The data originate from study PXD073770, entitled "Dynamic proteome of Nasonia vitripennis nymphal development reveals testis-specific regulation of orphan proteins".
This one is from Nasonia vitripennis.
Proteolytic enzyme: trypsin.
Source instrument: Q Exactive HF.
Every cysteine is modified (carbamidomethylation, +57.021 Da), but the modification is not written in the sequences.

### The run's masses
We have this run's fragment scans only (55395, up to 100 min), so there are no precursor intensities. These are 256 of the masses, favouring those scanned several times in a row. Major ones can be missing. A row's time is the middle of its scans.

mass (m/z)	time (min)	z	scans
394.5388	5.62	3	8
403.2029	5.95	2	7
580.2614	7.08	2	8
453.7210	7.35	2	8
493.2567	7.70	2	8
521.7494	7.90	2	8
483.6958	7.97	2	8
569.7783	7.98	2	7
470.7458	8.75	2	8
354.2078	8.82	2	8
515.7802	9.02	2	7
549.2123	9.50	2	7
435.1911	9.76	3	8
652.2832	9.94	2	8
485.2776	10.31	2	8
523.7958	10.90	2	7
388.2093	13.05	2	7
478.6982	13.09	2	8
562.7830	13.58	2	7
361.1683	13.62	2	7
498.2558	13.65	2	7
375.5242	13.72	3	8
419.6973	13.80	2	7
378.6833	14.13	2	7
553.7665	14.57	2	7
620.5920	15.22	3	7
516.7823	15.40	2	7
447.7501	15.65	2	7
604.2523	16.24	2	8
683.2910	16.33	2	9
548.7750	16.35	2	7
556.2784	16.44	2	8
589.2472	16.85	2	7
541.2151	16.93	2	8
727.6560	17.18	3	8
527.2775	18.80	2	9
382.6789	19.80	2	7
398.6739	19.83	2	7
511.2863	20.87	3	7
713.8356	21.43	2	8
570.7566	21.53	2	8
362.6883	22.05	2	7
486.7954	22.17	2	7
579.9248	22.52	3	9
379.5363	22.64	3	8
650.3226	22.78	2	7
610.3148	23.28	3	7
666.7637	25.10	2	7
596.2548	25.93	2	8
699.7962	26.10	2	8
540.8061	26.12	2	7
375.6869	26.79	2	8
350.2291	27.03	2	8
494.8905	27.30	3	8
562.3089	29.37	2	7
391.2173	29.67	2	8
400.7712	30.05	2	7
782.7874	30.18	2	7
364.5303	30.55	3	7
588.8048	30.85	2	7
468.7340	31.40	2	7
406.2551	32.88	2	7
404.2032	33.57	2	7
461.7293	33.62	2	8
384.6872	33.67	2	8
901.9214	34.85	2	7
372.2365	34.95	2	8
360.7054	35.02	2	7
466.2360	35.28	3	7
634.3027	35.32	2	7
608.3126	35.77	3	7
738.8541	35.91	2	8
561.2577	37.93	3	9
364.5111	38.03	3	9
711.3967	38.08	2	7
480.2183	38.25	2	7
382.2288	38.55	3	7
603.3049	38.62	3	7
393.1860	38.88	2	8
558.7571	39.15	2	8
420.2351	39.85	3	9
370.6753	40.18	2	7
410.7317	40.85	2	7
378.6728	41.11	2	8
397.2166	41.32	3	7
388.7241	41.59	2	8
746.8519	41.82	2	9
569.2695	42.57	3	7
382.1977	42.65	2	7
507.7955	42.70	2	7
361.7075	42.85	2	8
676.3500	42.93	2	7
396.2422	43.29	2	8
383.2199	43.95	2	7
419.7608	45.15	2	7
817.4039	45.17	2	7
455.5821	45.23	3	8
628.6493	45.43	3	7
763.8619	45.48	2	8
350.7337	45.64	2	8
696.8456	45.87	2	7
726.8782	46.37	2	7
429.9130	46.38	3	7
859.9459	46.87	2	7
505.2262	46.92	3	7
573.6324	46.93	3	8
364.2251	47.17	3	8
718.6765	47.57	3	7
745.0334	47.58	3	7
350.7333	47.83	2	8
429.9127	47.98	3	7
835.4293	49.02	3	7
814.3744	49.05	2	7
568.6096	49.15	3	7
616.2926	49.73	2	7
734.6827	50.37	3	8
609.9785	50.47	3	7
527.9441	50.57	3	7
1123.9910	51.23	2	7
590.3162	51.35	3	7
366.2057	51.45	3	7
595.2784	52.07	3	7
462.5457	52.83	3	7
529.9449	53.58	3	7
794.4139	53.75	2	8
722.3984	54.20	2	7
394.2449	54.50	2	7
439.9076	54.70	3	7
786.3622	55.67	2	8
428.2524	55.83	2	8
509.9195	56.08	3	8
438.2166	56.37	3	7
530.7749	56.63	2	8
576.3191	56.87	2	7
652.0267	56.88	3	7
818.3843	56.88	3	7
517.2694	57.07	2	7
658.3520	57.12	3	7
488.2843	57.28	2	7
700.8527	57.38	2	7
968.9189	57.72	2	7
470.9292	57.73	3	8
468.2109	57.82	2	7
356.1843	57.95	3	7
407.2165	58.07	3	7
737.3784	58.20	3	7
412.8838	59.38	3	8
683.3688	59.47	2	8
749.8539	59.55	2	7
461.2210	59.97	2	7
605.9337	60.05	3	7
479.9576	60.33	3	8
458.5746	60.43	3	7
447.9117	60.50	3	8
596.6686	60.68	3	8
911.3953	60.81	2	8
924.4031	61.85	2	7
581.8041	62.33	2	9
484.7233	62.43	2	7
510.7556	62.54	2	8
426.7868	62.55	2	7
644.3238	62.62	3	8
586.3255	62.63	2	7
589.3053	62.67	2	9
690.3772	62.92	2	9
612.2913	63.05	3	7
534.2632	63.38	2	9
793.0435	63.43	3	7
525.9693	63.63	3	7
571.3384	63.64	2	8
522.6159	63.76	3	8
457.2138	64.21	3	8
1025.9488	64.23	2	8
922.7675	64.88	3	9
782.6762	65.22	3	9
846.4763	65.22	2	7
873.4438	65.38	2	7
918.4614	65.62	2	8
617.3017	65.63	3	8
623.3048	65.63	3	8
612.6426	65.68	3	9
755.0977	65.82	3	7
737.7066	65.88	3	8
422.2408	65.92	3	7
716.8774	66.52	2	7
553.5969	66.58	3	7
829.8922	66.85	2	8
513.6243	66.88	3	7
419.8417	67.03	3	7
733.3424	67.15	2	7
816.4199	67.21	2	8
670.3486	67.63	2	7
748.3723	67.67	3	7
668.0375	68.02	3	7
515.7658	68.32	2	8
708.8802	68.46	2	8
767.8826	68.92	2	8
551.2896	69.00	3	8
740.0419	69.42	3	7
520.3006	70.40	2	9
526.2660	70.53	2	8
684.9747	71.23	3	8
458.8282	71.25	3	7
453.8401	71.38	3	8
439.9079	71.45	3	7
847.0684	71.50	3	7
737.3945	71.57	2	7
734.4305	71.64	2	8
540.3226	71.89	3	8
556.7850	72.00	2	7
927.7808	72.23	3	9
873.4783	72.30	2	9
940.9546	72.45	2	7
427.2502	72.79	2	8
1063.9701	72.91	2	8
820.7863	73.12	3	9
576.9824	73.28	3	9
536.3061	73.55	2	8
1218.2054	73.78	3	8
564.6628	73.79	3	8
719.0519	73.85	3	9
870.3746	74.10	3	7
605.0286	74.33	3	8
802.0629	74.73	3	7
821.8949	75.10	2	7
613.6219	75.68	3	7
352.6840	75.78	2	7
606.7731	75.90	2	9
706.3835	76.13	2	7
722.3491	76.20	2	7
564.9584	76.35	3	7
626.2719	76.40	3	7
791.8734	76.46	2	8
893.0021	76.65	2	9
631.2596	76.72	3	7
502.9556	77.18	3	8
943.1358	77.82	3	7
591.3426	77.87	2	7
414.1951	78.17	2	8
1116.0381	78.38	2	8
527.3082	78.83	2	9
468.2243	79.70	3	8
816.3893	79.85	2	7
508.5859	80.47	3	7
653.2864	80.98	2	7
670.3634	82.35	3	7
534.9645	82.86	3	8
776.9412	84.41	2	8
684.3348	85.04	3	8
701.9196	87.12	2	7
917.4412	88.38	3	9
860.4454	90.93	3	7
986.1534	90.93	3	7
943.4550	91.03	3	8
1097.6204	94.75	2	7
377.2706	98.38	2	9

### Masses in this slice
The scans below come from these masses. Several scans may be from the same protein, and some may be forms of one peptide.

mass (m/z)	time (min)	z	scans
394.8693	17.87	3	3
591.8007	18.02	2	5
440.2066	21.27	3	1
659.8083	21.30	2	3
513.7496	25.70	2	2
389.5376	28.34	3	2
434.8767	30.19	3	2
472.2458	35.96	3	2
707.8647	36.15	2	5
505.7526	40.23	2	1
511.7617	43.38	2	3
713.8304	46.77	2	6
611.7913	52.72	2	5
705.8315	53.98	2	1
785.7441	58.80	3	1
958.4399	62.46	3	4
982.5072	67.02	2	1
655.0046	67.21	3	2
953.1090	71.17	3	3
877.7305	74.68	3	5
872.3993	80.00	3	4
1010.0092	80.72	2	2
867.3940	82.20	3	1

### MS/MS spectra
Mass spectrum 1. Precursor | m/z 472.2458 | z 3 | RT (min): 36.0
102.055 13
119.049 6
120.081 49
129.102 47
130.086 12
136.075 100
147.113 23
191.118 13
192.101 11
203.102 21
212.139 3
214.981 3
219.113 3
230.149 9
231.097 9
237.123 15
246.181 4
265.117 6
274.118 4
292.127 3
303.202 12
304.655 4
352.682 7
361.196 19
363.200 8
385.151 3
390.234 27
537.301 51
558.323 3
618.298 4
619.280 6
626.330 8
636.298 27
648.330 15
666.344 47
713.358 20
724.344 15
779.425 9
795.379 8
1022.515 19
Shortlist:
1. YTKNELEFSGVK 0.99
Protein: Uncharacterized protein (A0A7M7TCF4)
Peaks accounted for: 147.113 -> y1 | 246.181 -> y2 | 303.202 -> y3 | 390.234 -> y4 | 537.301 -> y5 | 666.344 -> y6 | 779.425 -> y7 | 1022.515 -> y9 | 626.330 -> y11++ | 265.117 -> b2 | 636.298 -> b5 | 129.102 -> y1-H2O | 130.086 -> y1-NH3 | 648.330 -> y6-H2O | 237.123 -> a2 | 212.139 -> internal-TK-H2O | 230.149 -> internal-TK | 274.118 -> internal-FSG-H2O | 292.127 -> internal-FSG | 102.055 -> E immonium | 120.081 -> F immonium | 136.075 -> Y immonium

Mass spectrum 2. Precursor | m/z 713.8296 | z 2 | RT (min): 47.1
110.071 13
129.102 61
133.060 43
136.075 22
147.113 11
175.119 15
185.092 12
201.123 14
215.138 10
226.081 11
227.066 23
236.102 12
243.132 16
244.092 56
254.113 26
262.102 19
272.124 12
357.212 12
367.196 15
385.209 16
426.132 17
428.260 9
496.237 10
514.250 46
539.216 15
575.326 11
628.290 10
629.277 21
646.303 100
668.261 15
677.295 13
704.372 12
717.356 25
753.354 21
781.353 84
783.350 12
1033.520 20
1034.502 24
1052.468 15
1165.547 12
Shortlist:
1. NKDM[+15.9949]YIPSSLEN 0.90
Protein: Uncharacterized protein (A0A7M7TCF4)
Peaks accounted for: 133.060 -> y1 | 262.102 -> y2 | 646.303 -> y6 | 781.353 -> b6 | 1052.468 -> b9 | 1165.547 -> b10 | 244.092 -> y2-H2O | 628.290 -> y6-H2O | 629.277 -> y6-NH3 | 717.356 -> b6-CH4SO | 753.354 -> a6 | 185.092 -> internal-PS | 201.123 -> internal-SL | 215.138 -> internal-LE-CO | 243.132 -> internal-LE | 254.113 -> internal-PSS-H2O | 272.124 -> internal-PSS | 385.209 -> internal-IPSS | 426.132 -> internal-DM[+15.9949]Y | 514.250 -> internal-PSSLE | 539.216 -> internal-DM[+15.9949]YI | 136.075 -> Y immonium

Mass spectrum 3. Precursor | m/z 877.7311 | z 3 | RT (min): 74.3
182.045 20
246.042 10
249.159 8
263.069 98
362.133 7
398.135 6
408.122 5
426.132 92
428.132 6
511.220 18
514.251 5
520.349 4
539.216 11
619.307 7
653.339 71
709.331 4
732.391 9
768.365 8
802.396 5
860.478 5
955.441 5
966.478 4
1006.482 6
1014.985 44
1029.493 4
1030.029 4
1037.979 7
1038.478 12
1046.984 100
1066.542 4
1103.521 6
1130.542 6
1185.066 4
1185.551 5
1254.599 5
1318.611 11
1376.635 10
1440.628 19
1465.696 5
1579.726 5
Shortlist:
1. DM[+15.9949]YIPSSLENFSTSM[+15.9949]KDPAFYR 0.90
Protein: Uncharacterized protein (A0A7M7TCF4)
Peaks accounted for: 653.339 -> y5 | 768.365 -> y6 | 1130.542 -> y9 | 1318.611 -> y11 | 1465.696 -> y12 | 1579.726 -> y13 | 1046.984 -> y18++ | 1103.521 -> y19++ | 1185.066 -> y20++ | 263.069 -> b2 | 426.132 -> b3 | 539.216 -> b4 | 1014.985 -> y18-CH4SO++ | 1037.979 -> y18-H2O++ | 1038.478 -> y18-NH3++ | 362.133 -> b3-CH4SO | 408.122 -> b3-H2O | 398.135 -> a3 | 511.220 -> a4 | 514.251 -> internal-PSSLE

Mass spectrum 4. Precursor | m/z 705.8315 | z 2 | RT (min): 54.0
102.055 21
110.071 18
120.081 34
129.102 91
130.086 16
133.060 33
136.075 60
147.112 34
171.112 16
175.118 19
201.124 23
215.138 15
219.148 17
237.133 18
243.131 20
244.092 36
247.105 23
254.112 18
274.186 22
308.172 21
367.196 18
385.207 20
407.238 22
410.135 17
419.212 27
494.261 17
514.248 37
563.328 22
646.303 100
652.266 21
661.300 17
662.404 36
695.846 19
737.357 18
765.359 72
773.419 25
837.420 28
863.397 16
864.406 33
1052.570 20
Against scan 2, this peptide measures about 16.00 Da lighter. The peaks in common include scan 2's y1 and y6. Moved by the same mass: scan 2's b6 to 765.359.
Shortlist:
1. NKDMYIPSSLEN 0.50
Protein: Uncharacterized protein (A0A7M7TCF4), if the peptide is right
Peaks accounted for: 133.060 -> y1 | 646.303 -> y6 | 652.266 -> b5 | 765.359 -> b6 | 244.092 -> y2-H2O | 385.207 -> internal-IPSS | 410.135 -> internal-DMY | 514.248 -> internal-PSSLE | 102.055 -> E immonium | 136.075 -> Y immonium

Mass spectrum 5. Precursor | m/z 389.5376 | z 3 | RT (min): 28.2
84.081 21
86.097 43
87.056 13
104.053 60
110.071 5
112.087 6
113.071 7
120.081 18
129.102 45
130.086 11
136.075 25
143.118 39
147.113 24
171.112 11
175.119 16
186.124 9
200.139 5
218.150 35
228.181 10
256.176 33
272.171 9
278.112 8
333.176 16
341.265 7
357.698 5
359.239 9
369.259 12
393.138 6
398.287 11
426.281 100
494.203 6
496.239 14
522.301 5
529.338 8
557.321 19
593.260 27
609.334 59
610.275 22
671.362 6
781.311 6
Shortlist:
1. RVLGMNYDAK 0.99
Protein: Uncharacterized protein (A0A7M7TCF4)
Peaks accounted for: 147.113 -> y1 | 218.150 -> y2 | 333.176 -> y3 | 496.239 -> y4 | 256.176 -> b2 | 369.259 -> b3 | 426.281 -> b4 | 557.321 -> b5 | 671.362 -> b6 | 129.102 -> y1-H2O | 130.086 -> y1-NH3 | 200.139 -> y2-H2O | 593.260 -> y5-NH3 | 781.311 -> y7-NH3 | 120.081 -> b2-NH3++ | 228.181 -> a2 | 341.265 -> a3 | 398.287 -> a4 | 143.118 -> internal-LG-CO | 171.112 -> internal-LG | 278.112 -> internal-NY | 393.138 -> internal-NYD | 84.081 -> K-NH3 immonium | 86.097 -> L/I immonium | 87.056 -> N immonium | 104.053 -> M immonium | 112.087 -> R-NH3 immonium | 136.075 -> Y immonium

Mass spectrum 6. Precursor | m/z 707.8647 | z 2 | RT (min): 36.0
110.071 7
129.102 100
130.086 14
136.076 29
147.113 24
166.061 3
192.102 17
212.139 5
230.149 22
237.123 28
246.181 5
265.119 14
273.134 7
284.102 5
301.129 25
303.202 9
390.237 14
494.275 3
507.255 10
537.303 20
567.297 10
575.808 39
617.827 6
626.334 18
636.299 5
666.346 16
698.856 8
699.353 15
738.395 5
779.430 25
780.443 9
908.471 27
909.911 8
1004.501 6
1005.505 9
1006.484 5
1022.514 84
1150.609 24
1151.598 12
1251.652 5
Same neutral mass as scan 1, at another charge and at about the same time. Shared peaks include that scan's y2, y3, y4, y5, y6, y7, y9 and y11++.
Shortlist:
1. YTKNELEFSGVK 0.99
Protein: Uncharacterized protein (A0A7M7TCF4)
Peaks accounted for: 147.113 -> y1 | 246.181 -> y2 | 303.202 -> y3 | 390.237 -> y4 | 537.303 -> y5 | 666.346 -> y6 | 779.430 -> y7 | 908.471 -> y8 | 1022.514 -> y9 | 1150.609 -> y10 | 575.808 -> y10++ | 1251.652 -> y11 | 626.334 -> y11++ | 265.119 -> b2 | 507.255 -> b4 | 636.299 -> b5 | 129.102 -> y1-H2O | 130.086 -> y1-NH3 | 1004.501 -> y9-H2O | 567.297 -> y10-NH3++ | 237.123 -> a2 | 698.856 -> precursor-H2O++ | 699.353 -> precursor-NH3++ | 212.139 -> internal-TK-H2O | 230.149 -> internal-TK | 136.076 -> Y immonium

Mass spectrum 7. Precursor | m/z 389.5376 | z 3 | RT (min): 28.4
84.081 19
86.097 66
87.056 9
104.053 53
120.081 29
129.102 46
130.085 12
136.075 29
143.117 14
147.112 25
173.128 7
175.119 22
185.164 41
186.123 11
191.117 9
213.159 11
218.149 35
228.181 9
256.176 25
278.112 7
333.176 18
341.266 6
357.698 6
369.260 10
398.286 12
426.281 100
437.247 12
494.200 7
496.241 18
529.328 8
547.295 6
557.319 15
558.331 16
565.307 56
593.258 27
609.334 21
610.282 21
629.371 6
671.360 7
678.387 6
The same precursor as scan 5 and at about the same time. The peaks in common include that scan's b3, b4, b5, b6, y1, y2, y3 and y4.
Shortlist:
1. RVLGMNYDAK 0.99
Protein: Uncharacterized protein (A0A7M7TCF4)
Peaks accounted for: 147.112 -> y1 | 218.149 -> y2 | 333.176 -> y3 | 496.241 -> y4 | 610.282 -> y5 | 256.176 -> b2 | 369.260 -> b3 | 426.281 -> b4 | 557.319 -> b5 | 671.360 -> b6 | 129.102 -> y1-H2O | 130.085 -> y1-NH3 | 593.258 -> y5-NH3 | 120.081 -> b2-NH3++ | 228.181 -> a2 | 341.266 -> a3 | 398.286 -> a4 | 529.328 -> a5 | 185.164 -> internal-VL-CO | 213.159 -> internal-VL | 278.112 -> internal-NY | 84.081 -> K-NH3 immonium | 86.097 -> L/I immonium | 87.056 -> N immonium | 104.053 -> M immonium | 136.075 -> Y immonium

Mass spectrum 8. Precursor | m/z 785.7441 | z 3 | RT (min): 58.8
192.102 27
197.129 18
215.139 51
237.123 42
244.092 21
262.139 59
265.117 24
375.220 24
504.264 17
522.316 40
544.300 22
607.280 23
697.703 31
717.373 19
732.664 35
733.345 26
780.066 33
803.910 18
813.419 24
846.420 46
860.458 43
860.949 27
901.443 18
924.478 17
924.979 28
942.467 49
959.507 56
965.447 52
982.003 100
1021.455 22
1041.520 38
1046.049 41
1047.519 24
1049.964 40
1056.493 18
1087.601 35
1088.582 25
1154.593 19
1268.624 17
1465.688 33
Against scan 6, this peptide measures about 940.50 Da heavier. Recurring here: that scan's b2. Moved by the same mass, divided by the ion's charge: that scan's y1 to 1087.601 (y9 here), y10++ to 1046.049 (y18++ here).
Shortlist:
1. YTKNELEFSGVKIENVEIDK 0.99
Protein: Uncharacterized protein (A0A7M7TCF4)
Peaks accounted for: 262.139 -> y2 | 375.220 -> y3 | 504.264 -> y4 | 717.373 -> y6 | 846.420 -> y7 | 959.507 -> y8 | 1087.601 -> y9 | 544.300 -> y9++ | 803.910 -> y14++ | 860.458 -> y15++ | 924.979 -> y16++ | 982.003 -> y17++ | 1046.049 -> y18++ | 697.703 -> y18+++ | 265.117 -> b2 | 1268.624 -> b11 | 942.467 -> y8-NH3 | 237.123 -> a2 | 780.066 -> precursor-NH3+++ | 244.092 -> internal-NE

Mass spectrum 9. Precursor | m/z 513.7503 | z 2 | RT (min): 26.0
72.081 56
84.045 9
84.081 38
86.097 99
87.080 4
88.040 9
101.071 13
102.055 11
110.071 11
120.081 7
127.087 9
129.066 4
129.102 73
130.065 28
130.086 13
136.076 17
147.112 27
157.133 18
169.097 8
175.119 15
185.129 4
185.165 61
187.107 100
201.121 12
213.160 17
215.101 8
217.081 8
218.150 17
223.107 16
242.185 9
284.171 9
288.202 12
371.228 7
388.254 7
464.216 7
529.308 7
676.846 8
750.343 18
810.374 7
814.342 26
Shortlist:
1. VLGM[+15.9949]NYDAK 0.99
Protein: Uncharacterized protein (A0A7M7TCF4)
Peaks accounted for: 147.112 -> y1 | 218.150 -> y2 | 814.342 -> y7 | 464.216 -> y8++ | 213.160 -> b2 | 129.102 -> y1-H2O | 130.086 -> y1-NH3 | 201.121 -> y2-NH3 | 750.343 -> y7-CH4SO | 185.165 -> a2 | 242.185 -> a3 | 72.081 -> V immonium | 84.081 -> K-NH3 immonium | 86.097 -> L/I immonium | 88.040 -> D immonium | 136.076 -> Y immonium

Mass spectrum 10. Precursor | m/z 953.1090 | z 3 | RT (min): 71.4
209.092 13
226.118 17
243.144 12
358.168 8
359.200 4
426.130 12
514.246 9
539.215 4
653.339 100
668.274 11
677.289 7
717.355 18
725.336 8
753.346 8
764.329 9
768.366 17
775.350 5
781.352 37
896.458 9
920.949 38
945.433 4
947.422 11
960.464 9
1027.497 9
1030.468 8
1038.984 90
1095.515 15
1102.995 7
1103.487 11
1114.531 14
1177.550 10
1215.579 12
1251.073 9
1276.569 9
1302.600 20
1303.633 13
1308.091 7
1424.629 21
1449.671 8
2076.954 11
Shortlist:
1. NKDM[+15.9949]YIPSSLENFSTSMKDPAFYR 0.99
Protein: Uncharacterized protein (A0A7M7TCF4)
Peaks accounted for: 653.339 -> y5 | 768.366 -> y6 | 896.458 -> y7 | 1027.497 -> y8 | 514.246 -> y8++ | 1114.531 -> y9 | 1215.579 -> y10 | 1302.600 -> y11 | 1449.671 -> y12 | 725.336 -> y12++ | 2076.954 -> y18 | 1038.984 -> y18++ | 1095.515 -> y19++ | 1308.091 -> y22++ | 243.144 -> b2 | 358.168 -> b3 | 668.274 -> b5 | 781.352 -> b6 | 1102.995 -> b19++ | 1030.468 -> y18-NH3++ | 226.118 -> b2-NH3 | 717.355 -> b6-CH4SO | 764.329 -> b6-NH3 | 1276.569 -> b11-H2O | 947.422 -> precursor-NH3+++ | 426.130 -> internal-DM[+15.9949]Y | 539.215 -> internal-DM[+15.9949]YI | 1103.487 -> b19++ isotope

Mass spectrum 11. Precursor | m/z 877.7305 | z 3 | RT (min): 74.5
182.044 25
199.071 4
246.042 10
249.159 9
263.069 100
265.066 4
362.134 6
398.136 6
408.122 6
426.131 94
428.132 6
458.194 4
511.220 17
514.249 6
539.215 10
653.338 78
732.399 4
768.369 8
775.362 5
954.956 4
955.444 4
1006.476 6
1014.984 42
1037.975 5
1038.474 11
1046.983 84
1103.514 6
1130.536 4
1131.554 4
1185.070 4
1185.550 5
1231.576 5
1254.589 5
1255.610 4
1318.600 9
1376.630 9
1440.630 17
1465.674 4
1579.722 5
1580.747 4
Same precursor as scan 3 and at about the same time. Recurring here: scan 3's y6, y9, y11, y12, y13, y18++, y19++ and y20++.
Shortlist:
1. DM[+15.9949]YIPSSLENFSTSM[+15.9949]KDPAFYR 0.99
Protein: Uncharacterized protein (A0A7M7TCF4)
Peaks accounted for: 653.338 -> y5 | 768.369 -> y6 | 1130.536 -> y9 | 1231.576 -> y10 | 1318.600 -> y11 | 1465.674 -> y12 | 1579.722 -> y13 | 954.956 -> y16++ | 1046.983 -> y18++ | 1103.514 -> y19++ | 1185.070 -> y20++ | 263.069 -> b2 | 426.131 -> b3 | 539.215 -> b4 | 1014.984 -> y18-CH4SO++ | 1037.975 -> y18-H2O++ | 1038.474 -> y18-NH3++ | 199.071 -> b2-CH4SO | 362.134 -> b3-CH4SO | 408.122 -> b3-H2O | 398.136 -> a3 | 511.220 -> a4 | 514.249 -> internal-PSSLE

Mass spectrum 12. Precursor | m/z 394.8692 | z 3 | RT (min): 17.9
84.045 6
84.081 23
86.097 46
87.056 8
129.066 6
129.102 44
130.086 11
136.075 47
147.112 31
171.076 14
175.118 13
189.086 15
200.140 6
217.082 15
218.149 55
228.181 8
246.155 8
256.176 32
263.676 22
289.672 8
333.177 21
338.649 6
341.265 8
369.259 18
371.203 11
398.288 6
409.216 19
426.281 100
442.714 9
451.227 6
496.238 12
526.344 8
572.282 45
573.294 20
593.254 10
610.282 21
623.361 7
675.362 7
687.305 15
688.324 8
Relative to scan 5, this peptide measures about 15.99 Da heavier. Shared peaks include scan 5's b2, b3, b4, y1, y2, y3 and y4.
Shortlist:
1. RVLGM[+15.9949]NYDAK 0.99
Protein: Uncharacterized protein (A0A7M7TCF4)
Peaks accounted for: 147.112 -> y1 | 218.149 -> y2 | 333.177 -> y3 | 496.238 -> y4 | 610.282 -> y5 | 256.176 -> b2 | 369.259 -> b3 | 426.281 -> b4 | 129.102 -> y1-H2O | 130.086 -> y1-NH3 | 200.140 -> y2-H2O | 593.254 -> y5-NH3 | 623.361 -> b6-CH4SO | 228.181 -> a2 | 341.265 -> a3 | 398.288 -> a4 | 84.081 -> K-NH3 immonium | 86.097 -> L/I immonium | 87.056 -> N immonium | 136.075 -> Y immonium

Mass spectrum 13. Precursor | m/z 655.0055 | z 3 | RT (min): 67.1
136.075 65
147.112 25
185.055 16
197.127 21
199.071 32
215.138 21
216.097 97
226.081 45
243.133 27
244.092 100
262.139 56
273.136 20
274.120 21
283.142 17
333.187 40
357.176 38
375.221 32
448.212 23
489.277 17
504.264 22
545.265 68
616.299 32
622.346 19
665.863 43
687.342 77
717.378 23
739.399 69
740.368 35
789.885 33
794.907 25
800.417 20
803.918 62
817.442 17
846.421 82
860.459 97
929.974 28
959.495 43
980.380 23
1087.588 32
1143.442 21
Compared with scan 8, the neutral mass is about 392.22 Da lighter. Shared peaks include that scan's y3, y4, y6, y7, y8, y9, y14++ and y15++.
Shortlist:
1. NELEFSGVKIENVEIDK 0.99
Protein: Uncharacterized protein (A0A7M7TCF4)
Peaks accounted for: 147.112 -> y1 | 262.139 -> y2 | 375.221 -> y3 | 504.264 -> y4 | 717.378 -> y6 | 846.421 -> y7 | 959.495 -> y8 | 1087.588 -> y9 | 622.346 -> y11++ | 665.863 -> y12++ | 739.399 -> y13++ | 803.918 -> y14++ | 860.459 -> y15++ | 244.092 -> b2 | 357.176 -> b3 | 226.081 -> b2-H2O | 216.097 -> a2 | 215.138 -> internal-EL-CO | 243.133 -> internal-EL
Likely also present: DFGHFYGSSYIAAPDGTR (3+), giving 333.187 -> y3 | 448.212 -> y4 | 545.265 -> y5 | 616.299 -> y6 | 687.342 -> y7

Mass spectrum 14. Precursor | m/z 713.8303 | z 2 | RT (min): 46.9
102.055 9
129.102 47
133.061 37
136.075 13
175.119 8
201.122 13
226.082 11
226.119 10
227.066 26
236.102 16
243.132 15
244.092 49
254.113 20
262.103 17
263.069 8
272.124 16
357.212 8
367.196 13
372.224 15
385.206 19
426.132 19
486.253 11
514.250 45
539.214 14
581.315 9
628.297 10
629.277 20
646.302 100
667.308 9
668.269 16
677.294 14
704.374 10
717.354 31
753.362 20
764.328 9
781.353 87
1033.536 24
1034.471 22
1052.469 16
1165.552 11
The same precursor as scan 2 and at about the same time. Shared peaks include that scan's b6, b9, b10, y1, y2 and y6.
Shortlist:
1. NKDM[+15.9949]YIPSSLEN 0.90
Protein: Uncharacterized protein (A0A7M7TCF4)
Peaks accounted for: 133.061 -> y1 | 262.103 -> y2 | 646.302 -> y6 | 668.269 -> b5 | 781.353 -> b6 | 1052.469 -> b9 | 1165.552 -> b10 | 244.092 -> y2-H2O | 628.297 -> y6-H2O | 629.277 -> y6-NH3 | 226.119 -> b2-NH3 | 717.354 -> b6-CH4SO | 764.328 -> b6-NH3 | 753.362 -> a6 | 201.122 -> internal-SL | 243.132 -> internal-LE | 254.113 -> internal-PSS-H2O | 263.069 -> internal-DM[+15.9949] | 272.124 -> internal-PSS | 385.206 -> internal-IPSS | 426.132 -> internal-DM[+15.9949]Y | 514.250 -> internal-PSSLE | 539.214 -> internal-DM[+15.9949]YI | 102.055 -> E immonium | 136.075 -> Y immonium

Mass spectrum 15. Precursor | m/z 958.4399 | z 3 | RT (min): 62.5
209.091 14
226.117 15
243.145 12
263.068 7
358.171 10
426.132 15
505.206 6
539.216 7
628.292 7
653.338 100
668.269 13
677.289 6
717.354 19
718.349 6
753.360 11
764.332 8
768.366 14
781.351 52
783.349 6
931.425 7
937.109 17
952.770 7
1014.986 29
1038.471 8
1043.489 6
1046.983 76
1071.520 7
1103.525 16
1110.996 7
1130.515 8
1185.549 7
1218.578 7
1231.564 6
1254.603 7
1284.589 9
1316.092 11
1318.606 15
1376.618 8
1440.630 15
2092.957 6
Compared with scan 10, this peptide measures about 15.99 Da heavier. The peaks in common include that scan's b2, b3, b5, b6, y5 and y6. Shifted by that mass, divided by the ion's charge: scan 10's b19++ to 1110.996, y8 to 1043.489, y10 to 1231.564, y11 to 1318.606, y18 to 2092.957.
Shortlist:
1. NKDM[+15.9949]YIPSSLENFSTSM[+15.9949]KDPAFYR 0.90
Protein: Uncharacterized protein (A0A7M7TCF4)
Peaks accounted for: 653.338 -> y5 | 768.366 -> y6 | 1043.489 -> y8 | 1231.564 -> y10 | 1318.606 -> y11 | 2092.957 -> y18 | 1046.983 -> y18++ | 1103.525 -> y19++ | 1316.092 -> y22++ | 243.145 -> b2 | 358.171 -> b3 | 505.206 -> b4 | 668.269 -> b5 | 781.351 -> b6 | 1110.996 -> b19++ | 1254.603 -> y11-CH4SO | 1014.986 -> y18-CH4SO++ | 1038.471 -> y18-NH3++ | 1071.520 -> y19-CH4SO++ | 226.117 -> b2-NH3 | 717.354 -> b6-CH4SO | 764.332 -> b6-NH3 | 753.360 -> a6 | 937.109 -> precursor-CH4SO+++ | 952.770 -> precursor-NH3+++ | 263.068 -> internal-DM[+15.9949] | 426.132 -> internal-DM[+15.9949]Y | 539.216 -> internal-DM[+15.9949]YI | 628.292 -> internal-PSSLEN

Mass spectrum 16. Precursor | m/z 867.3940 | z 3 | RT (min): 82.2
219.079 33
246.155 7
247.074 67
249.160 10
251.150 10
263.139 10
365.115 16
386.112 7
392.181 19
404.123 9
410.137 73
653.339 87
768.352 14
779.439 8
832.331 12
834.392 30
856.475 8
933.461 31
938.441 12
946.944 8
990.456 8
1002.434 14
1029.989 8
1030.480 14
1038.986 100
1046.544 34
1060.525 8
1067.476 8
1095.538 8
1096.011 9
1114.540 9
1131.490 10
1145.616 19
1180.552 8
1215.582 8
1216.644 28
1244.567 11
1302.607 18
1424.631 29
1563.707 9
Shortlist:
1. DMYIPSSLENFSTSMKDPAFYR as its M+1 isotope 0.90
Protein: Uncharacterized protein (A0A7M7TCF4)
Peaks accounted for: 653.339 -> y5 | 1114.540 -> y9 | 1215.582 -> y10 | 1302.607 -> y11 | 1563.707 -> y13 | 946.944 -> y16++ | 990.456 -> y17++ | 1038.986 -> y18++ | 1095.538 -> y19++ | 247.074 -> b2 | 410.137 -> b3 | 1131.490 -> b20++ | 938.441 -> y16-NH3++ | 1029.989 -> y18-H2O++ | 1030.480 -> y18-NH3++ | 219.079 -> a2

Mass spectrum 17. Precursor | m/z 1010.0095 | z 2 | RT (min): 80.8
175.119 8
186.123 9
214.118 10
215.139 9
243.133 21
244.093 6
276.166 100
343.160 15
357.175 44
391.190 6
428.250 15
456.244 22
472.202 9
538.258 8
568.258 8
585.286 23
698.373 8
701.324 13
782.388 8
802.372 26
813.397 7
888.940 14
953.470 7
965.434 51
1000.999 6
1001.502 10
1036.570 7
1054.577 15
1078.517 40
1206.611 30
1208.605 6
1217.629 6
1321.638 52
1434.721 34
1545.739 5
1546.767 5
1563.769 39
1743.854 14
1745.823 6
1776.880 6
Shortlist:
1. IENVEIDKLYTYFDTR 0.99
Protein: Uncharacterized protein (A0A7M7TCF4)
Peaks accounted for: 175.119 -> y1 | 276.166 -> y2 | 391.190 -> y3 | 538.258 -> y4 | 701.324 -> y5 | 802.372 -> y6 | 965.434 -> y7 | 1078.517 -> y8 | 1206.611 -> y9 | 1321.638 -> y10 | 1434.721 -> y11 | 1563.769 -> y12 | 782.388 -> y12++ | 1776.880 -> y14 | 888.940 -> y14++ | 953.470 -> y15++ | 243.133 -> b2 | 357.175 -> b3 | 456.244 -> b4 | 585.286 -> b5 | 698.373 -> b6 | 813.397 -> b7 | 1054.577 -> b9 | 1217.629 -> b10 | 1743.854 -> b14 | 568.258 -> b5-NH3 | 1036.570 -> b9-H2O | 215.139 -> a2 | 428.250 -> a4 | 1000.999 -> precursor-H2O++ | 186.123 -> internal-NV-CO | 214.118 -> internal-NV | 244.093 -> internal-EN | 343.160 -> internal-ENV | 472.202 -> internal-ENVE | 1001.502 -> precursor-H2O++ isotope

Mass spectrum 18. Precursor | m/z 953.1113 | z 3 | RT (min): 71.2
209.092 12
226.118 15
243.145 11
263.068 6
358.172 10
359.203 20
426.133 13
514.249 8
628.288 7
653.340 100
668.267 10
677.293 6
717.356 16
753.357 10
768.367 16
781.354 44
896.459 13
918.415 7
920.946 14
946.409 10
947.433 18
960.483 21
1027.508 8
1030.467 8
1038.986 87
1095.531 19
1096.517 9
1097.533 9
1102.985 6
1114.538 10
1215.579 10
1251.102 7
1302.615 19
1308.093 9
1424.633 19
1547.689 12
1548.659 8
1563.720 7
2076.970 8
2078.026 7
Same precursor as scan 10 and at about the same time. Shared peaks include that scan's y8++, y9, y10, y11, y18, y18++, y19++ and y22++.
Shortlist:
1. NKDM[+15.9949]YIPSSLENFSTSMKDPAFYR 0.99
Protein: Uncharacterized protein (A0A7M7TCF4)
Peaks accounted for: 653.340 -> y5 | 768.367 -> y6 | 896.459 -> y7 | 1027.508 -> y8 | 514.249 -> y8++ | 1114.538 -> y9 | 1215.579 -> y10 | 1302.615 -> y11 | 1563.720 -> y13 | 2076.970 -> y18 | 1038.986 -> y18++ | 1095.531 -> y19++ | 1308.093 -> y22++ | 243.145 -> b2 | 358.172 -> b3 | 668.267 -> b5 | 781.354 -> b6 | 1102.985 -> b19++ | 1096.517 -> y9-H2O | 1030.467 -> y18-NH3++ | 226.118 -> b2-NH3 | 717.356 -> b6-CH4SO | 753.357 -> a6 | 947.433 -> precursor-NH3+++ | 263.068 -> internal-DM[+15.9949] | 426.133 -> internal-DM[+15.9949]Y

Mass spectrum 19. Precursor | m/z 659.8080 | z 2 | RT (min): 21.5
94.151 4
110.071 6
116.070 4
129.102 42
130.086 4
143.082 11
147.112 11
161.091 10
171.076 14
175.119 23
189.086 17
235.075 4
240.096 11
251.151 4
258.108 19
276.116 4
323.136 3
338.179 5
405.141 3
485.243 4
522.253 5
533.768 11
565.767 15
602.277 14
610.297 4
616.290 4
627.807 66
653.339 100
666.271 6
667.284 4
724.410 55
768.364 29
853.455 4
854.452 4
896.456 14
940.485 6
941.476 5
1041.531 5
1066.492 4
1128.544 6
Relative to scan 10, this peptide measures about 1538.70 Da lighter. Recurring here: scan 10's y5, y6 and y7.
Shortlist:
1. STSM[+15.9949]KDPAFYR 0.99
Protein: Uncharacterized protein (A0A7M7TCF4)
Peaks accounted for: 175.119 -> y1 | 338.179 -> y2 | 485.243 -> y3 | 653.339 -> y5 | 768.364 -> y6 | 896.456 -> y7 | 522.253 -> y8++ | 565.767 -> y9++ | 616.290 -> y10++ | 189.086 -> b2 | 276.116 -> b3 | 666.271 -> b6 | 533.768 -> y9-CH4SO++ | 171.076 -> b2-H2O | 258.108 -> b3-H2O | 405.141 -> b4-H2O | 602.277 -> b6-CH4SO | 161.091 -> a2 | 627.807 -> precursor-CH4SO++ | 235.075 -> internal-SM[+15.9949]

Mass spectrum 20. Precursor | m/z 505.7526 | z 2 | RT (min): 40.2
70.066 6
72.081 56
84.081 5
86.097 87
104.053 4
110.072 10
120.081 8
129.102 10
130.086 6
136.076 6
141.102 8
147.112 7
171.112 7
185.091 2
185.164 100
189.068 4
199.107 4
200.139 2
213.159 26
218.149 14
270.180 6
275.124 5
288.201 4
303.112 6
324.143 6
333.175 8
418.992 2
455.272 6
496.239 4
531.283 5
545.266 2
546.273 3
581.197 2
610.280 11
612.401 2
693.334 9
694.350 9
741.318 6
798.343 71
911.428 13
Compared with scan 9, this peptide measures about 16.00 Da lighter. Shared peaks include scan 9's b2, y1 and y2. Shifted by that mass: that scan's y7 to 798.343.
Shortlist:
1. VLGMNYDAK 0.99
Protein: Uncharacterized protein (A0A7M7TCF4)
Peaks accounted for: 147.112 -> y1 | 218.149 -> y2 | 333.175 -> y3 | 496.239 -> y4 | 610.280 -> y5 | 741.318 -> y6 | 798.343 -> y7 | 911.428 -> y8 | 213.159 -> b2 | 270.180 -> b3 | 129.102 -> y1-H2O | 130.086 -> y1-NH3 | 200.139 -> y2-H2O | 185.164 -> a2 | 171.112 -> internal-LG | 189.068 -> internal-GM | 303.112 -> internal-GMN | 72.081 -> V immonium | 84.081 -> K-NH3 immonium | 86.097 -> L/I immonium | 104.053 -> M immonium | 136.076 -> Y immonium

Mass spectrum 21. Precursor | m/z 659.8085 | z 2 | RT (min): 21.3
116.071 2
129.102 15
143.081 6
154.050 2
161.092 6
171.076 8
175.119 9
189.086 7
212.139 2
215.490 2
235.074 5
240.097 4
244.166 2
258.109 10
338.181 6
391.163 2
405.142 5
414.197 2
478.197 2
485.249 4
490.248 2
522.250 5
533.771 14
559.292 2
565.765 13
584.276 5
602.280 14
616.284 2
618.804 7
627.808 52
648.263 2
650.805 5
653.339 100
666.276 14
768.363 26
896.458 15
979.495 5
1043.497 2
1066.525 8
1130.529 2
Same precursor as scan 19 and at about the same time. The peaks in common include scan 19's y2, y3, y5, y6, y7, y8++, y9++ and y10++.
Shortlist:
1. STSM[+15.9949]KDPAFYR 0.99
Protein: Uncharacterized protein (A0A7M7TCF4)
Peaks accounted for: 175.119 -> y1 | 338.181 -> y2 | 485.249 -> y3 | 653.339 -> y5 | 768.363 -> y6 | 896.458 -> y7 | 1043.497 -> y8 | 522.250 -> y8++ | 1130.529 -> y9 | 565.765 -> y9++ | 616.284 -> y10++ | 189.086 -> b2 | 666.276 -> b6 | 979.495 -> y8-CH4SO | 490.248 -> y8-CH4SO++ | 1066.525 -> y9-CH4SO | 533.771 -> y9-CH4SO++ | 171.076 -> b2-H2O | 258.109 -> b3-H2O | 405.142 -> b4-H2O | 602.280 -> b6-CH4SO | 648.263 -> b6-H2O | 161.092 -> a2 | 627.808 -> precursor-CH4SO++ | 650.805 -> precursor-H2O++ | 235.074 -> internal-SM[+15.9949] | 391.163 -> internal-M[+15.9949]KD | 478.197 -> internal-SM[+15.9949]KD

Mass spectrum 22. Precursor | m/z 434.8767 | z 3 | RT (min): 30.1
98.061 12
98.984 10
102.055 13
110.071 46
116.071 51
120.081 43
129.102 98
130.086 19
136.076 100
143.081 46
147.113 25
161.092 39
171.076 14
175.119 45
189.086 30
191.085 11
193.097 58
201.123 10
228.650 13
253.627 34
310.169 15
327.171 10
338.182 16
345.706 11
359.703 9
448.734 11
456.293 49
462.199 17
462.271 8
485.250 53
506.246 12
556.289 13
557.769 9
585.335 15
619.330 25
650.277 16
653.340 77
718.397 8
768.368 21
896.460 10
Relative to scan 19, this peptide measures about 15.99 Da lighter. Recurring here: scan 19's b2, y1, y2, y3, y5, y6 and y7. Moved by the same mass, divided by the ion's charge: scan 19's b6 to 650.277, y9++ to 557.769.
Shortlist:
1. STSMKDPAFYR 0.99
Protein: Uncharacterized protein (A0A7M7TCF4)
Peaks accounted for: 175.119 -> y1 | 338.182 -> y2 | 485.250 -> y3 | 556.289 -> y4 | 653.340 -> y5 | 327.171 -> y5++ | 768.368 -> y6 | 896.460 -> y7 | 448.734 -> y7++ | 557.769 -> y9++ | 189.086 -> b2 | 650.277 -> b6 | 171.076 -> b2-H2O | 161.092 -> a2 | 462.199 -> internal-SMKD | 120.081 -> F immonium | 136.076 -> Y immonium

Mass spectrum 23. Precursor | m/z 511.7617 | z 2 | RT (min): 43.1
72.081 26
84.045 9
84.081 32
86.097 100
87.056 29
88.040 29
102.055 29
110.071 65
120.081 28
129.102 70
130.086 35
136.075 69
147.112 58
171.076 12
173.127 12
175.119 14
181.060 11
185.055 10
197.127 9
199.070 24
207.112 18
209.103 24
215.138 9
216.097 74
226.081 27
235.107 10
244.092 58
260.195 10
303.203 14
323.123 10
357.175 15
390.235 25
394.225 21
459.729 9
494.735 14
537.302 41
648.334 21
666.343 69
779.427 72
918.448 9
Relative to scan 6, this peptide measures about 392.21 Da lighter. Shared peaks include scan 6's y1, y3, y4, y5, y6 and y7. Shifted by that mass: that scan's b5 to 244.092 (b2 here).
Shortlist:
1. NELEFSGVK 0.99
Protein: Uncharacterized protein (A0A7M7TCF4)
Peaks accounted for: 147.112 -> y1 | 303.203 -> y3 | 390.235 -> y4 | 537.302 -> y5 | 666.343 -> y6 | 779.427 -> y7 | 244.092 -> b2 | 357.175 -> b3 | 129.102 -> y1-H2O | 130.086 -> y1-NH3 | 648.334 -> y6-H2O | 226.081 -> b2-H2O | 87.056 -> a1 | 216.097 -> a2 | 207.112 -> internal-FS-CO | 235.107 -> internal-FS | 72.081 -> V immonium | 84.045 -> E-H2O immonium | 84.081 -> K-NH3 immonium | 86.097 -> L/I immonium | 102.055 -> E immonium | 120.081 -> F immonium

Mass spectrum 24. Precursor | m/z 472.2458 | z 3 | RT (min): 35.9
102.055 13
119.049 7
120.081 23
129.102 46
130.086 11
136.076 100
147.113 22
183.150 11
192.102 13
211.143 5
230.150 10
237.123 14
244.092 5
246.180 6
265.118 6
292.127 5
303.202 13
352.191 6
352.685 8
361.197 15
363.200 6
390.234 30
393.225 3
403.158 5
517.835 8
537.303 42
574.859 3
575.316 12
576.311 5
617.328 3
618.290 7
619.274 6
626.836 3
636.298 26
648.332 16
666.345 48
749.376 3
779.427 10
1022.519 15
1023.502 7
The same precursor as scan 1 and at about the same time. The peaks in common include that scan's y1, y2, y3, y4, y5, y6, y7 and y9.
Shortlist:
1. YTKNELEFSGVK 0.99
Protein: Uncharacterized protein (A0A7M7TCF4)
Peaks accounted for: 147.113 -> y1 | 246.180 -> y2 | 303.202 -> y3 | 390.234 -> y4 | 537.303 -> y5 | 666.345 -> y6 | 779.427 -> y7 | 1022.519 -> y9 | 265.118 -> b2 | 636.298 -> b5 | 749.376 -> b6 | 129.102 -> y1-H2O | 130.086 -> y1-NH3 | 648.332 -> y6-H2O | 617.328 -> y11-H2O++ | 618.290 -> b5-H2O | 619.274 -> b5-NH3 | 237.123 -> a2 | 230.150 -> internal-TK | 244.092 -> internal-NE | 292.127 -> internal-FSG | 102.055 -> E immonium | 120.081 -> F immonium | 136.076 -> Y immonium

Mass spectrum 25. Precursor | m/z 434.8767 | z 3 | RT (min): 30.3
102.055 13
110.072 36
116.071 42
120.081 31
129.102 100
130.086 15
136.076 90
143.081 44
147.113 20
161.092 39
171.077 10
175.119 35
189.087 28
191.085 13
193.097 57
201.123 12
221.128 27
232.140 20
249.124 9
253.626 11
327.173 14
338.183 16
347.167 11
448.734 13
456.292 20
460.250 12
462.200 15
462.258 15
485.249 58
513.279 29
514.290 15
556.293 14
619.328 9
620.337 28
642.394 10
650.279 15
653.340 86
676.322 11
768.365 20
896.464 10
The same precursor as scan 22 and at about the same time. Recurring here: scan 22's y2, y3, y4, y5, y5++, y6, y7 and y7++.
Shortlist:
1. STSMKDPAFYR 0.99
Protein: Uncharacterized protein (A0A7M7TCF4)
Peaks accounted for: 175.119 -> y1 | 338.183 -> y2 | 485.249 -> y3 | 556.293 -> y4 | 653.340 -> y5 | 327.173 -> y5++ | 768.365 -> y6 | 896.464 -> y7 | 448.734 -> y7++ | 189.087 -> b2 | 650.279 -> b6 | 171.077 -> b2-H2O | 161.092 -> a2 | 462.200 -> internal-SMKD | 120.081 -> F immonium | 136.076 -> Y immonium

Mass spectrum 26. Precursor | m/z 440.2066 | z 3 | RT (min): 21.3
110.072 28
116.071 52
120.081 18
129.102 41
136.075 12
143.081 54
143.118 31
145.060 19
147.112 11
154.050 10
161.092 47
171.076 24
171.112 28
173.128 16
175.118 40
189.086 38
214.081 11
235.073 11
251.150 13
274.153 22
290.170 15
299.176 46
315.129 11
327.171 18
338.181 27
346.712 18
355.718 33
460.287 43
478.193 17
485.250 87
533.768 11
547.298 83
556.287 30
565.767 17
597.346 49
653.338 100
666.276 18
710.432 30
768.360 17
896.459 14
The same neutral mass as scan 19, at another charge and at about the same time. The peaks in common include that scan's b6, y1, y2, y3, y5, y6, y7 and y9++.
Shortlist:
1. STSM[+15.9949]KDPAFYR 0.99
Protein: Uncharacterized protein (A0A7M7TCF4)
Peaks accounted for: 175.118 -> y1 | 338.181 -> y2 | 485.250 -> y3 | 556.287 -> y4 | 653.338 -> y5 | 327.171 -> y5++ | 768.360 -> y6 | 896.459 -> y7 | 565.767 -> y9++ | 189.086 -> b2 | 666.276 -> b6 | 533.768 -> y9-CH4SO++ | 171.076 -> b2-H2O | 161.092 -> a2 | 235.073 -> internal-SM[+15.9949] | 478.193 -> internal-SM[+15.9949]KD | 120.081 -> F immonium | 136.075 -> Y immonium

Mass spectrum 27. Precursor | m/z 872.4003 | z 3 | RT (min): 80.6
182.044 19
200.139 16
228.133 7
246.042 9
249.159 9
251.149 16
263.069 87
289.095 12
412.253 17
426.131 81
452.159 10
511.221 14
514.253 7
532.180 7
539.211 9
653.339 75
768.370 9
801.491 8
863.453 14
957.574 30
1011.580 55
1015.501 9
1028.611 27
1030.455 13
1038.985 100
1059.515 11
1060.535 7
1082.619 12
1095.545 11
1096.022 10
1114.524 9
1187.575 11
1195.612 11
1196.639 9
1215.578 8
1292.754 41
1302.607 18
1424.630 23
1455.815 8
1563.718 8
Against scan 11, the neutral mass is about 15.99 Da lighter. Shared peaks include that scan's b2, b3, b4, y5 and y6. Shifted by that mass, divided by the ion's charge: that scan's y9 to 1114.524, y10 to 1215.578, y11 to 1302.607, y13 to 1563.718, y18++ to 1038.985.
Shortlist:
1. DM[+15.9949]YIPSSLENFSTSMKDPAFYR 0.99
Protein: Uncharacterized protein (A0A7M7TCF4)
Peaks accounted for: 653.339 -> y5 | 768.370 -> y6 | 514.253 -> y8++ | 1114.524 -> y9 | 1215.578 -> y10 | 1302.607 -> y11 | 1563.718 -> y13 | 1038.985 -> y18++ | 263.069 -> b2 | 426.131 -> b3 | 539.211 -> b4 | 1030.455 -> b18++ | 511.221 -> a4
Likely also present: NEFGRPSSALQEGTIAGVDVVLLSR (3+), giving 957.574 -> y9 | 1028.611 -> y10 | 1059.515 -> b10 | 1187.575 -> b11

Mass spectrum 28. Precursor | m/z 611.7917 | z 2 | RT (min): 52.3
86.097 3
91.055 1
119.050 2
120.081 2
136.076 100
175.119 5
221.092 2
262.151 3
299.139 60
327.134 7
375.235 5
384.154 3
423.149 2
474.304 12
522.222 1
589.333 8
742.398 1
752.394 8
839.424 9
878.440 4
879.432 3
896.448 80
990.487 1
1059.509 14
Shortlist:
1. YYGSYDVLSR 0.99
Protein: Uncharacterized protein (A0A7M7TCF4)
Peaks accounted for: 175.119 -> y1 | 262.151 -> y2 | 375.235 -> y3 | 474.304 -> y4 | 589.333 -> y5 | 752.394 -> y6 | 839.424 -> y7 | 896.448 -> y8 | 1059.509 -> y9 | 327.134 -> b2 | 384.154 -> b3 | 878.440 -> y8-H2O | 299.139 -> a2 | 221.092 -> internal-YG | 423.149 -> internal-GSYD | 86.097 -> L/I immonium | 136.076 -> Y immonium

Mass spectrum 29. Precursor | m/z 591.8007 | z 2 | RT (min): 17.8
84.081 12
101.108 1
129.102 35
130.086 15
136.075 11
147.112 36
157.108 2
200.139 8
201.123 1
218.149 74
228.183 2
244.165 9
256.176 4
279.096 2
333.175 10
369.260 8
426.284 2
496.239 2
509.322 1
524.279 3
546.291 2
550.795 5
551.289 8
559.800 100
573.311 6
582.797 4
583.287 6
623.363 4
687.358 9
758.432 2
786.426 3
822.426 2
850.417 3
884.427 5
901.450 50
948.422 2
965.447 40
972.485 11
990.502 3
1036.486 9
The same neutral mass as scan 12, at another charge and at about the same time. Recurring here: that scan's b2, b3, b4, y1, y2, y3 and y4.
Shortlist:
1. RVLGM[+15.9949]NYDAK 0.99
Protein: Uncharacterized protein (A0A7M7TCF4)
Peaks accounted for: 147.112 -> y1 | 218.149 -> y2 | 333.175 -> y3 | 496.239 -> y4 | 256.176 -> b2 | 369.260 -> b3 | 426.284 -> b4 | 573.311 -> b5 | 687.358 -> b6 | 850.417 -> b7 | 965.447 -> b8 | 1036.486 -> b9 | 129.102 -> y1-H2O | 130.086 -> y1-NH3 | 200.139 -> y2-H2O | 201.123 -> y2-NH3 | 509.322 -> b5-CH4SO | 623.363 -> b6-CH4SO | 786.426 -> b7-CH4SO | 901.450 -> b8-CH4SO | 948.422 -> b8-NH3 | 972.485 -> b9-CH4SO | 228.183 -> a2 | 822.426 -> a7 | 559.800 -> precursor-CH4SO++ | 582.797 -> precursor-H2O++ | 583.287 -> precursor-NH3++ | 279.096 -> internal-YD | 84.081 -> K-NH3 immonium | 101.108 -> K immonium | 136.075 -> Y immonium

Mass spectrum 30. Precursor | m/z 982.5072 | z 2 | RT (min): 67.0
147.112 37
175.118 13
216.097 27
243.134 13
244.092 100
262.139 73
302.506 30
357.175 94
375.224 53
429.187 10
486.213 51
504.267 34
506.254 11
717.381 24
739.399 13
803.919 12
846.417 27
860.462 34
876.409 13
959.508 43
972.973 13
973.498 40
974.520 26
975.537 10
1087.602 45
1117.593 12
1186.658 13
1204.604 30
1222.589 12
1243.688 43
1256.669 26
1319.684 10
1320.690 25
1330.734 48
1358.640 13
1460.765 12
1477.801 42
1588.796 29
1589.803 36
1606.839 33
Shortlist:
1. NELEFSGVKIENVEIDK as its M+1 isotope 0.99
Protein: Uncharacterized protein (A0A7M7TCF4)
Peaks accounted for: 147.112 -> y1 | 262.139 -> y2 | 375.224 -> y3 | 504.267 -> y4 | 717.381 -> y6 | 846.417 -> y7 | 959.508 -> y8 | 1087.602 -> y9 | 1186.658 -> y10 | 1243.688 -> y11 | 1330.734 -> y12 | 1477.801 -> y13 | 739.399 -> y13++ | 1606.839 -> y14 | 803.919 -> y14++ | 860.462 -> y15++ | 244.092 -> b2 | 357.175 -> b3 | 486.213 -> b4 | 876.409 -> b8 | 1117.593 -> b10 | 1588.796 -> b14 | 1460.765 -> y13-NH3 | 1589.803 -> y14-NH3 | 216.097 -> a2 | 973.498 -> precursor-NH3++ | 243.134 -> internal-EL

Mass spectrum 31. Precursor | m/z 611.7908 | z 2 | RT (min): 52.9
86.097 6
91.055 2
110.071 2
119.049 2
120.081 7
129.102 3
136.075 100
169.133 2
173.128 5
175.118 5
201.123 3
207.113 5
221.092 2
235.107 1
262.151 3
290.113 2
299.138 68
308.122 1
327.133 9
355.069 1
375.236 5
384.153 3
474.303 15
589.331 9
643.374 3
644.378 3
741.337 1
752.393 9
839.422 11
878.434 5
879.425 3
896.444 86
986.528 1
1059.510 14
Same precursor as scan 28. Recurring here: that scan's y2, y3, y4, y5, y6, y7, y8 and y9.
Shortlist:
1. YYGSYDVLSR 0.99
Protein: Uncharacterized protein (A0A7M7TCF4)
Peaks accounted for: 175.118 -> y1 | 262.151 -> y2 | 375.236 -> y3 | 474.303 -> y4 | 589.331 -> y5 | 752.393 -> y6 | 839.422 -> y7 | 896.444 -> y8 | 1059.510 -> y9 | 327.133 -> b2 | 384.153 -> b3 | 878.434 -> y8-H2O | 879.425 -> y8-NH3 | 299.138 -> a2 | 173.128 -> internal-LS-CO | 201.123 -> internal-LS | 221.092 -> internal-YG | 290.113 -> internal-YGS-H2O | 308.122 -> internal-YGS | 86.097 -> L/I immonium | 136.075 -> Y immonium

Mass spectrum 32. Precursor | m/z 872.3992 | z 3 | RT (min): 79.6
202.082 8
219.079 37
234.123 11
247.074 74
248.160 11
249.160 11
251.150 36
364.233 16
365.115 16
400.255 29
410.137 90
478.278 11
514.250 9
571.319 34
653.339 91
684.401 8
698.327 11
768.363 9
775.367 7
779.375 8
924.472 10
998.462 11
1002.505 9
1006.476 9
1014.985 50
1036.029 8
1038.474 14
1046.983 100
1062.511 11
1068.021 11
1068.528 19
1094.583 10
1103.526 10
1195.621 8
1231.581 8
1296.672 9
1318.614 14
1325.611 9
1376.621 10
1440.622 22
Compared with scan 11, the neutral mass is about 15.99 Da lighter. Shared peaks include that scan's y5, y6, y10, y11, y18++ and y19++. Moved by the same mass: scan 11's b2 to 247.074, b3 to 410.137.
Shortlist:
1. DMYIPSSLENFSTSM[+15.9949]KDPAFYR 0.90
Protein: Uncharacterized protein (A0A7M7TCF4)
Peaks accounted for: 653.339 -> y5 | 768.363 -> y6 | 1231.581 -> y10 | 1318.614 -> y11 | 998.462 -> y17++ | 1046.983 -> y18++ | 1103.526 -> y19++ | 247.074 -> b2 | 410.137 -> b3 | 1014.985 -> y18-CH4SO++ | 1038.474 -> y18-NH3++ | 219.079 -> a2 | 514.250 -> internal-PSSLE
Likely also present: IHINPGM[+15.9949]FTAAFTTAVIYREDTK (3+), giving 248.160 -> y2 | 251.150 -> b2 | 364.233 -> b3 | 478.278 -> b4 | 924.472 -> y7 | 1094.583 -> y9 | 1296.672 -> y11

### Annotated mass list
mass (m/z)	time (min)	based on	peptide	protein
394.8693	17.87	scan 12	RVLGM[+15.9949]NYDAK	Uncharacterized protein (A0A7M7TCF4)
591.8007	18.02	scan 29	RVLGM[+15.9949]NYDAK	Uncharacterized protein (A0A7M7TCF4)
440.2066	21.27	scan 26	STSM[+15.9949]KDPAFYR	Uncharacterized protein (A0A7M7TCF4)
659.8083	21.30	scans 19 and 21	STSM[+15.9949]KDPAFYR	Uncharacterized protein (A0A7M7TCF4)
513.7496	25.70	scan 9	VLGM[+15.9949]NYDAK	Uncharacterized protein (A0A7M7TCF4)
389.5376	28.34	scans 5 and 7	RVLGMNYDAK	Uncharacterized protein (A0A7M7TCF4)
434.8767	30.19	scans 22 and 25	STSMKDPAFYR	Uncharacterized protein (A0A7M7TCF4)
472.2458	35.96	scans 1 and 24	YTKNELEFSGVK	Uncharacterized protein (A0A7M7TCF4)
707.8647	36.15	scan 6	YTKNELEFSGVK	Uncharacterized protein (A0A7M7TCF4)
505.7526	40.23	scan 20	VLGMNYDAK	Uncharacterized protein (A0A7M7TCF4)
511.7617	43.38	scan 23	NELEFSGVK	Uncharacterized protein (A0A7M7TCF4)
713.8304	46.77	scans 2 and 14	NKDM[+15.9949]YIPSSLEN	Uncharacterized protein (A0A7M7TCF4)
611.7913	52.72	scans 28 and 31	YYGSYDVLSR	Uncharacterized protein (A0A7M7TCF4)
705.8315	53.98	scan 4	NKDMYIPSSLEN (uncertain)	Uncharacterized protein (A0A7M7TCF4), if the peptide is right
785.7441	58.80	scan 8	YTKNELEFSGVKIENVEIDK	Uncharacterized protein (A0A7M7TCF4)
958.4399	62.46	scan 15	NKDM[+15.9949]YIPSSLENFSTSM[+15.9949]KDPAFYR	Uncharacterized protein (A0A7M7TCF4)
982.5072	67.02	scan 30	NELEFSGVKIENVEIDK as its M+1 isotope	Uncharacterized protein (A0A7M7TCF4)
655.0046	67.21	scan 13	NELEFSGVKIENVEIDK	Uncharacterized protein (A0A7M7TCF4)
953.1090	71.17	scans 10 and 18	NKDM[+15.9949]YIPSSLENFSTSMKDPAFYR	Uncharacterized protein (A0A7M7TCF4)
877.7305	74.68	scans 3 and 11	DM[+15.9949]YIPSSLENFSTSM[+15.9949]KDPAFYR	Uncharacterized protein (A0A7M7TCF4)
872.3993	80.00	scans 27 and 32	DM[+15.9949]YIPSSLENFSTSMKDPAFYR	Uncharacterized protein (A0A7M7TCF4)
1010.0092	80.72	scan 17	IENVEIDKLYTYFDTR	Uncharacterized protein (A0A7M7TCF4)
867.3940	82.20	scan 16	DMYIPSSLENFSTSMKDPAFYR as its M+1 isotope	Uncharacterized protein (A0A7M7TCF4)

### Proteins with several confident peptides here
- Scans 1, 2, 3, 5, 6, 7, 8, 9, 10, 11, 12, 13, 14, 15, 16, 17, 18, 19, 20, 21, 22, 23, 24, 25, 26, 27, 28, 29, 30, 31 and 32: 12 peptides of Uncharacterized protein (A0A7M7TCF4). These scans cover residues 397-440 and 459-486 of its 782 residues. Scan 4 may belong here too.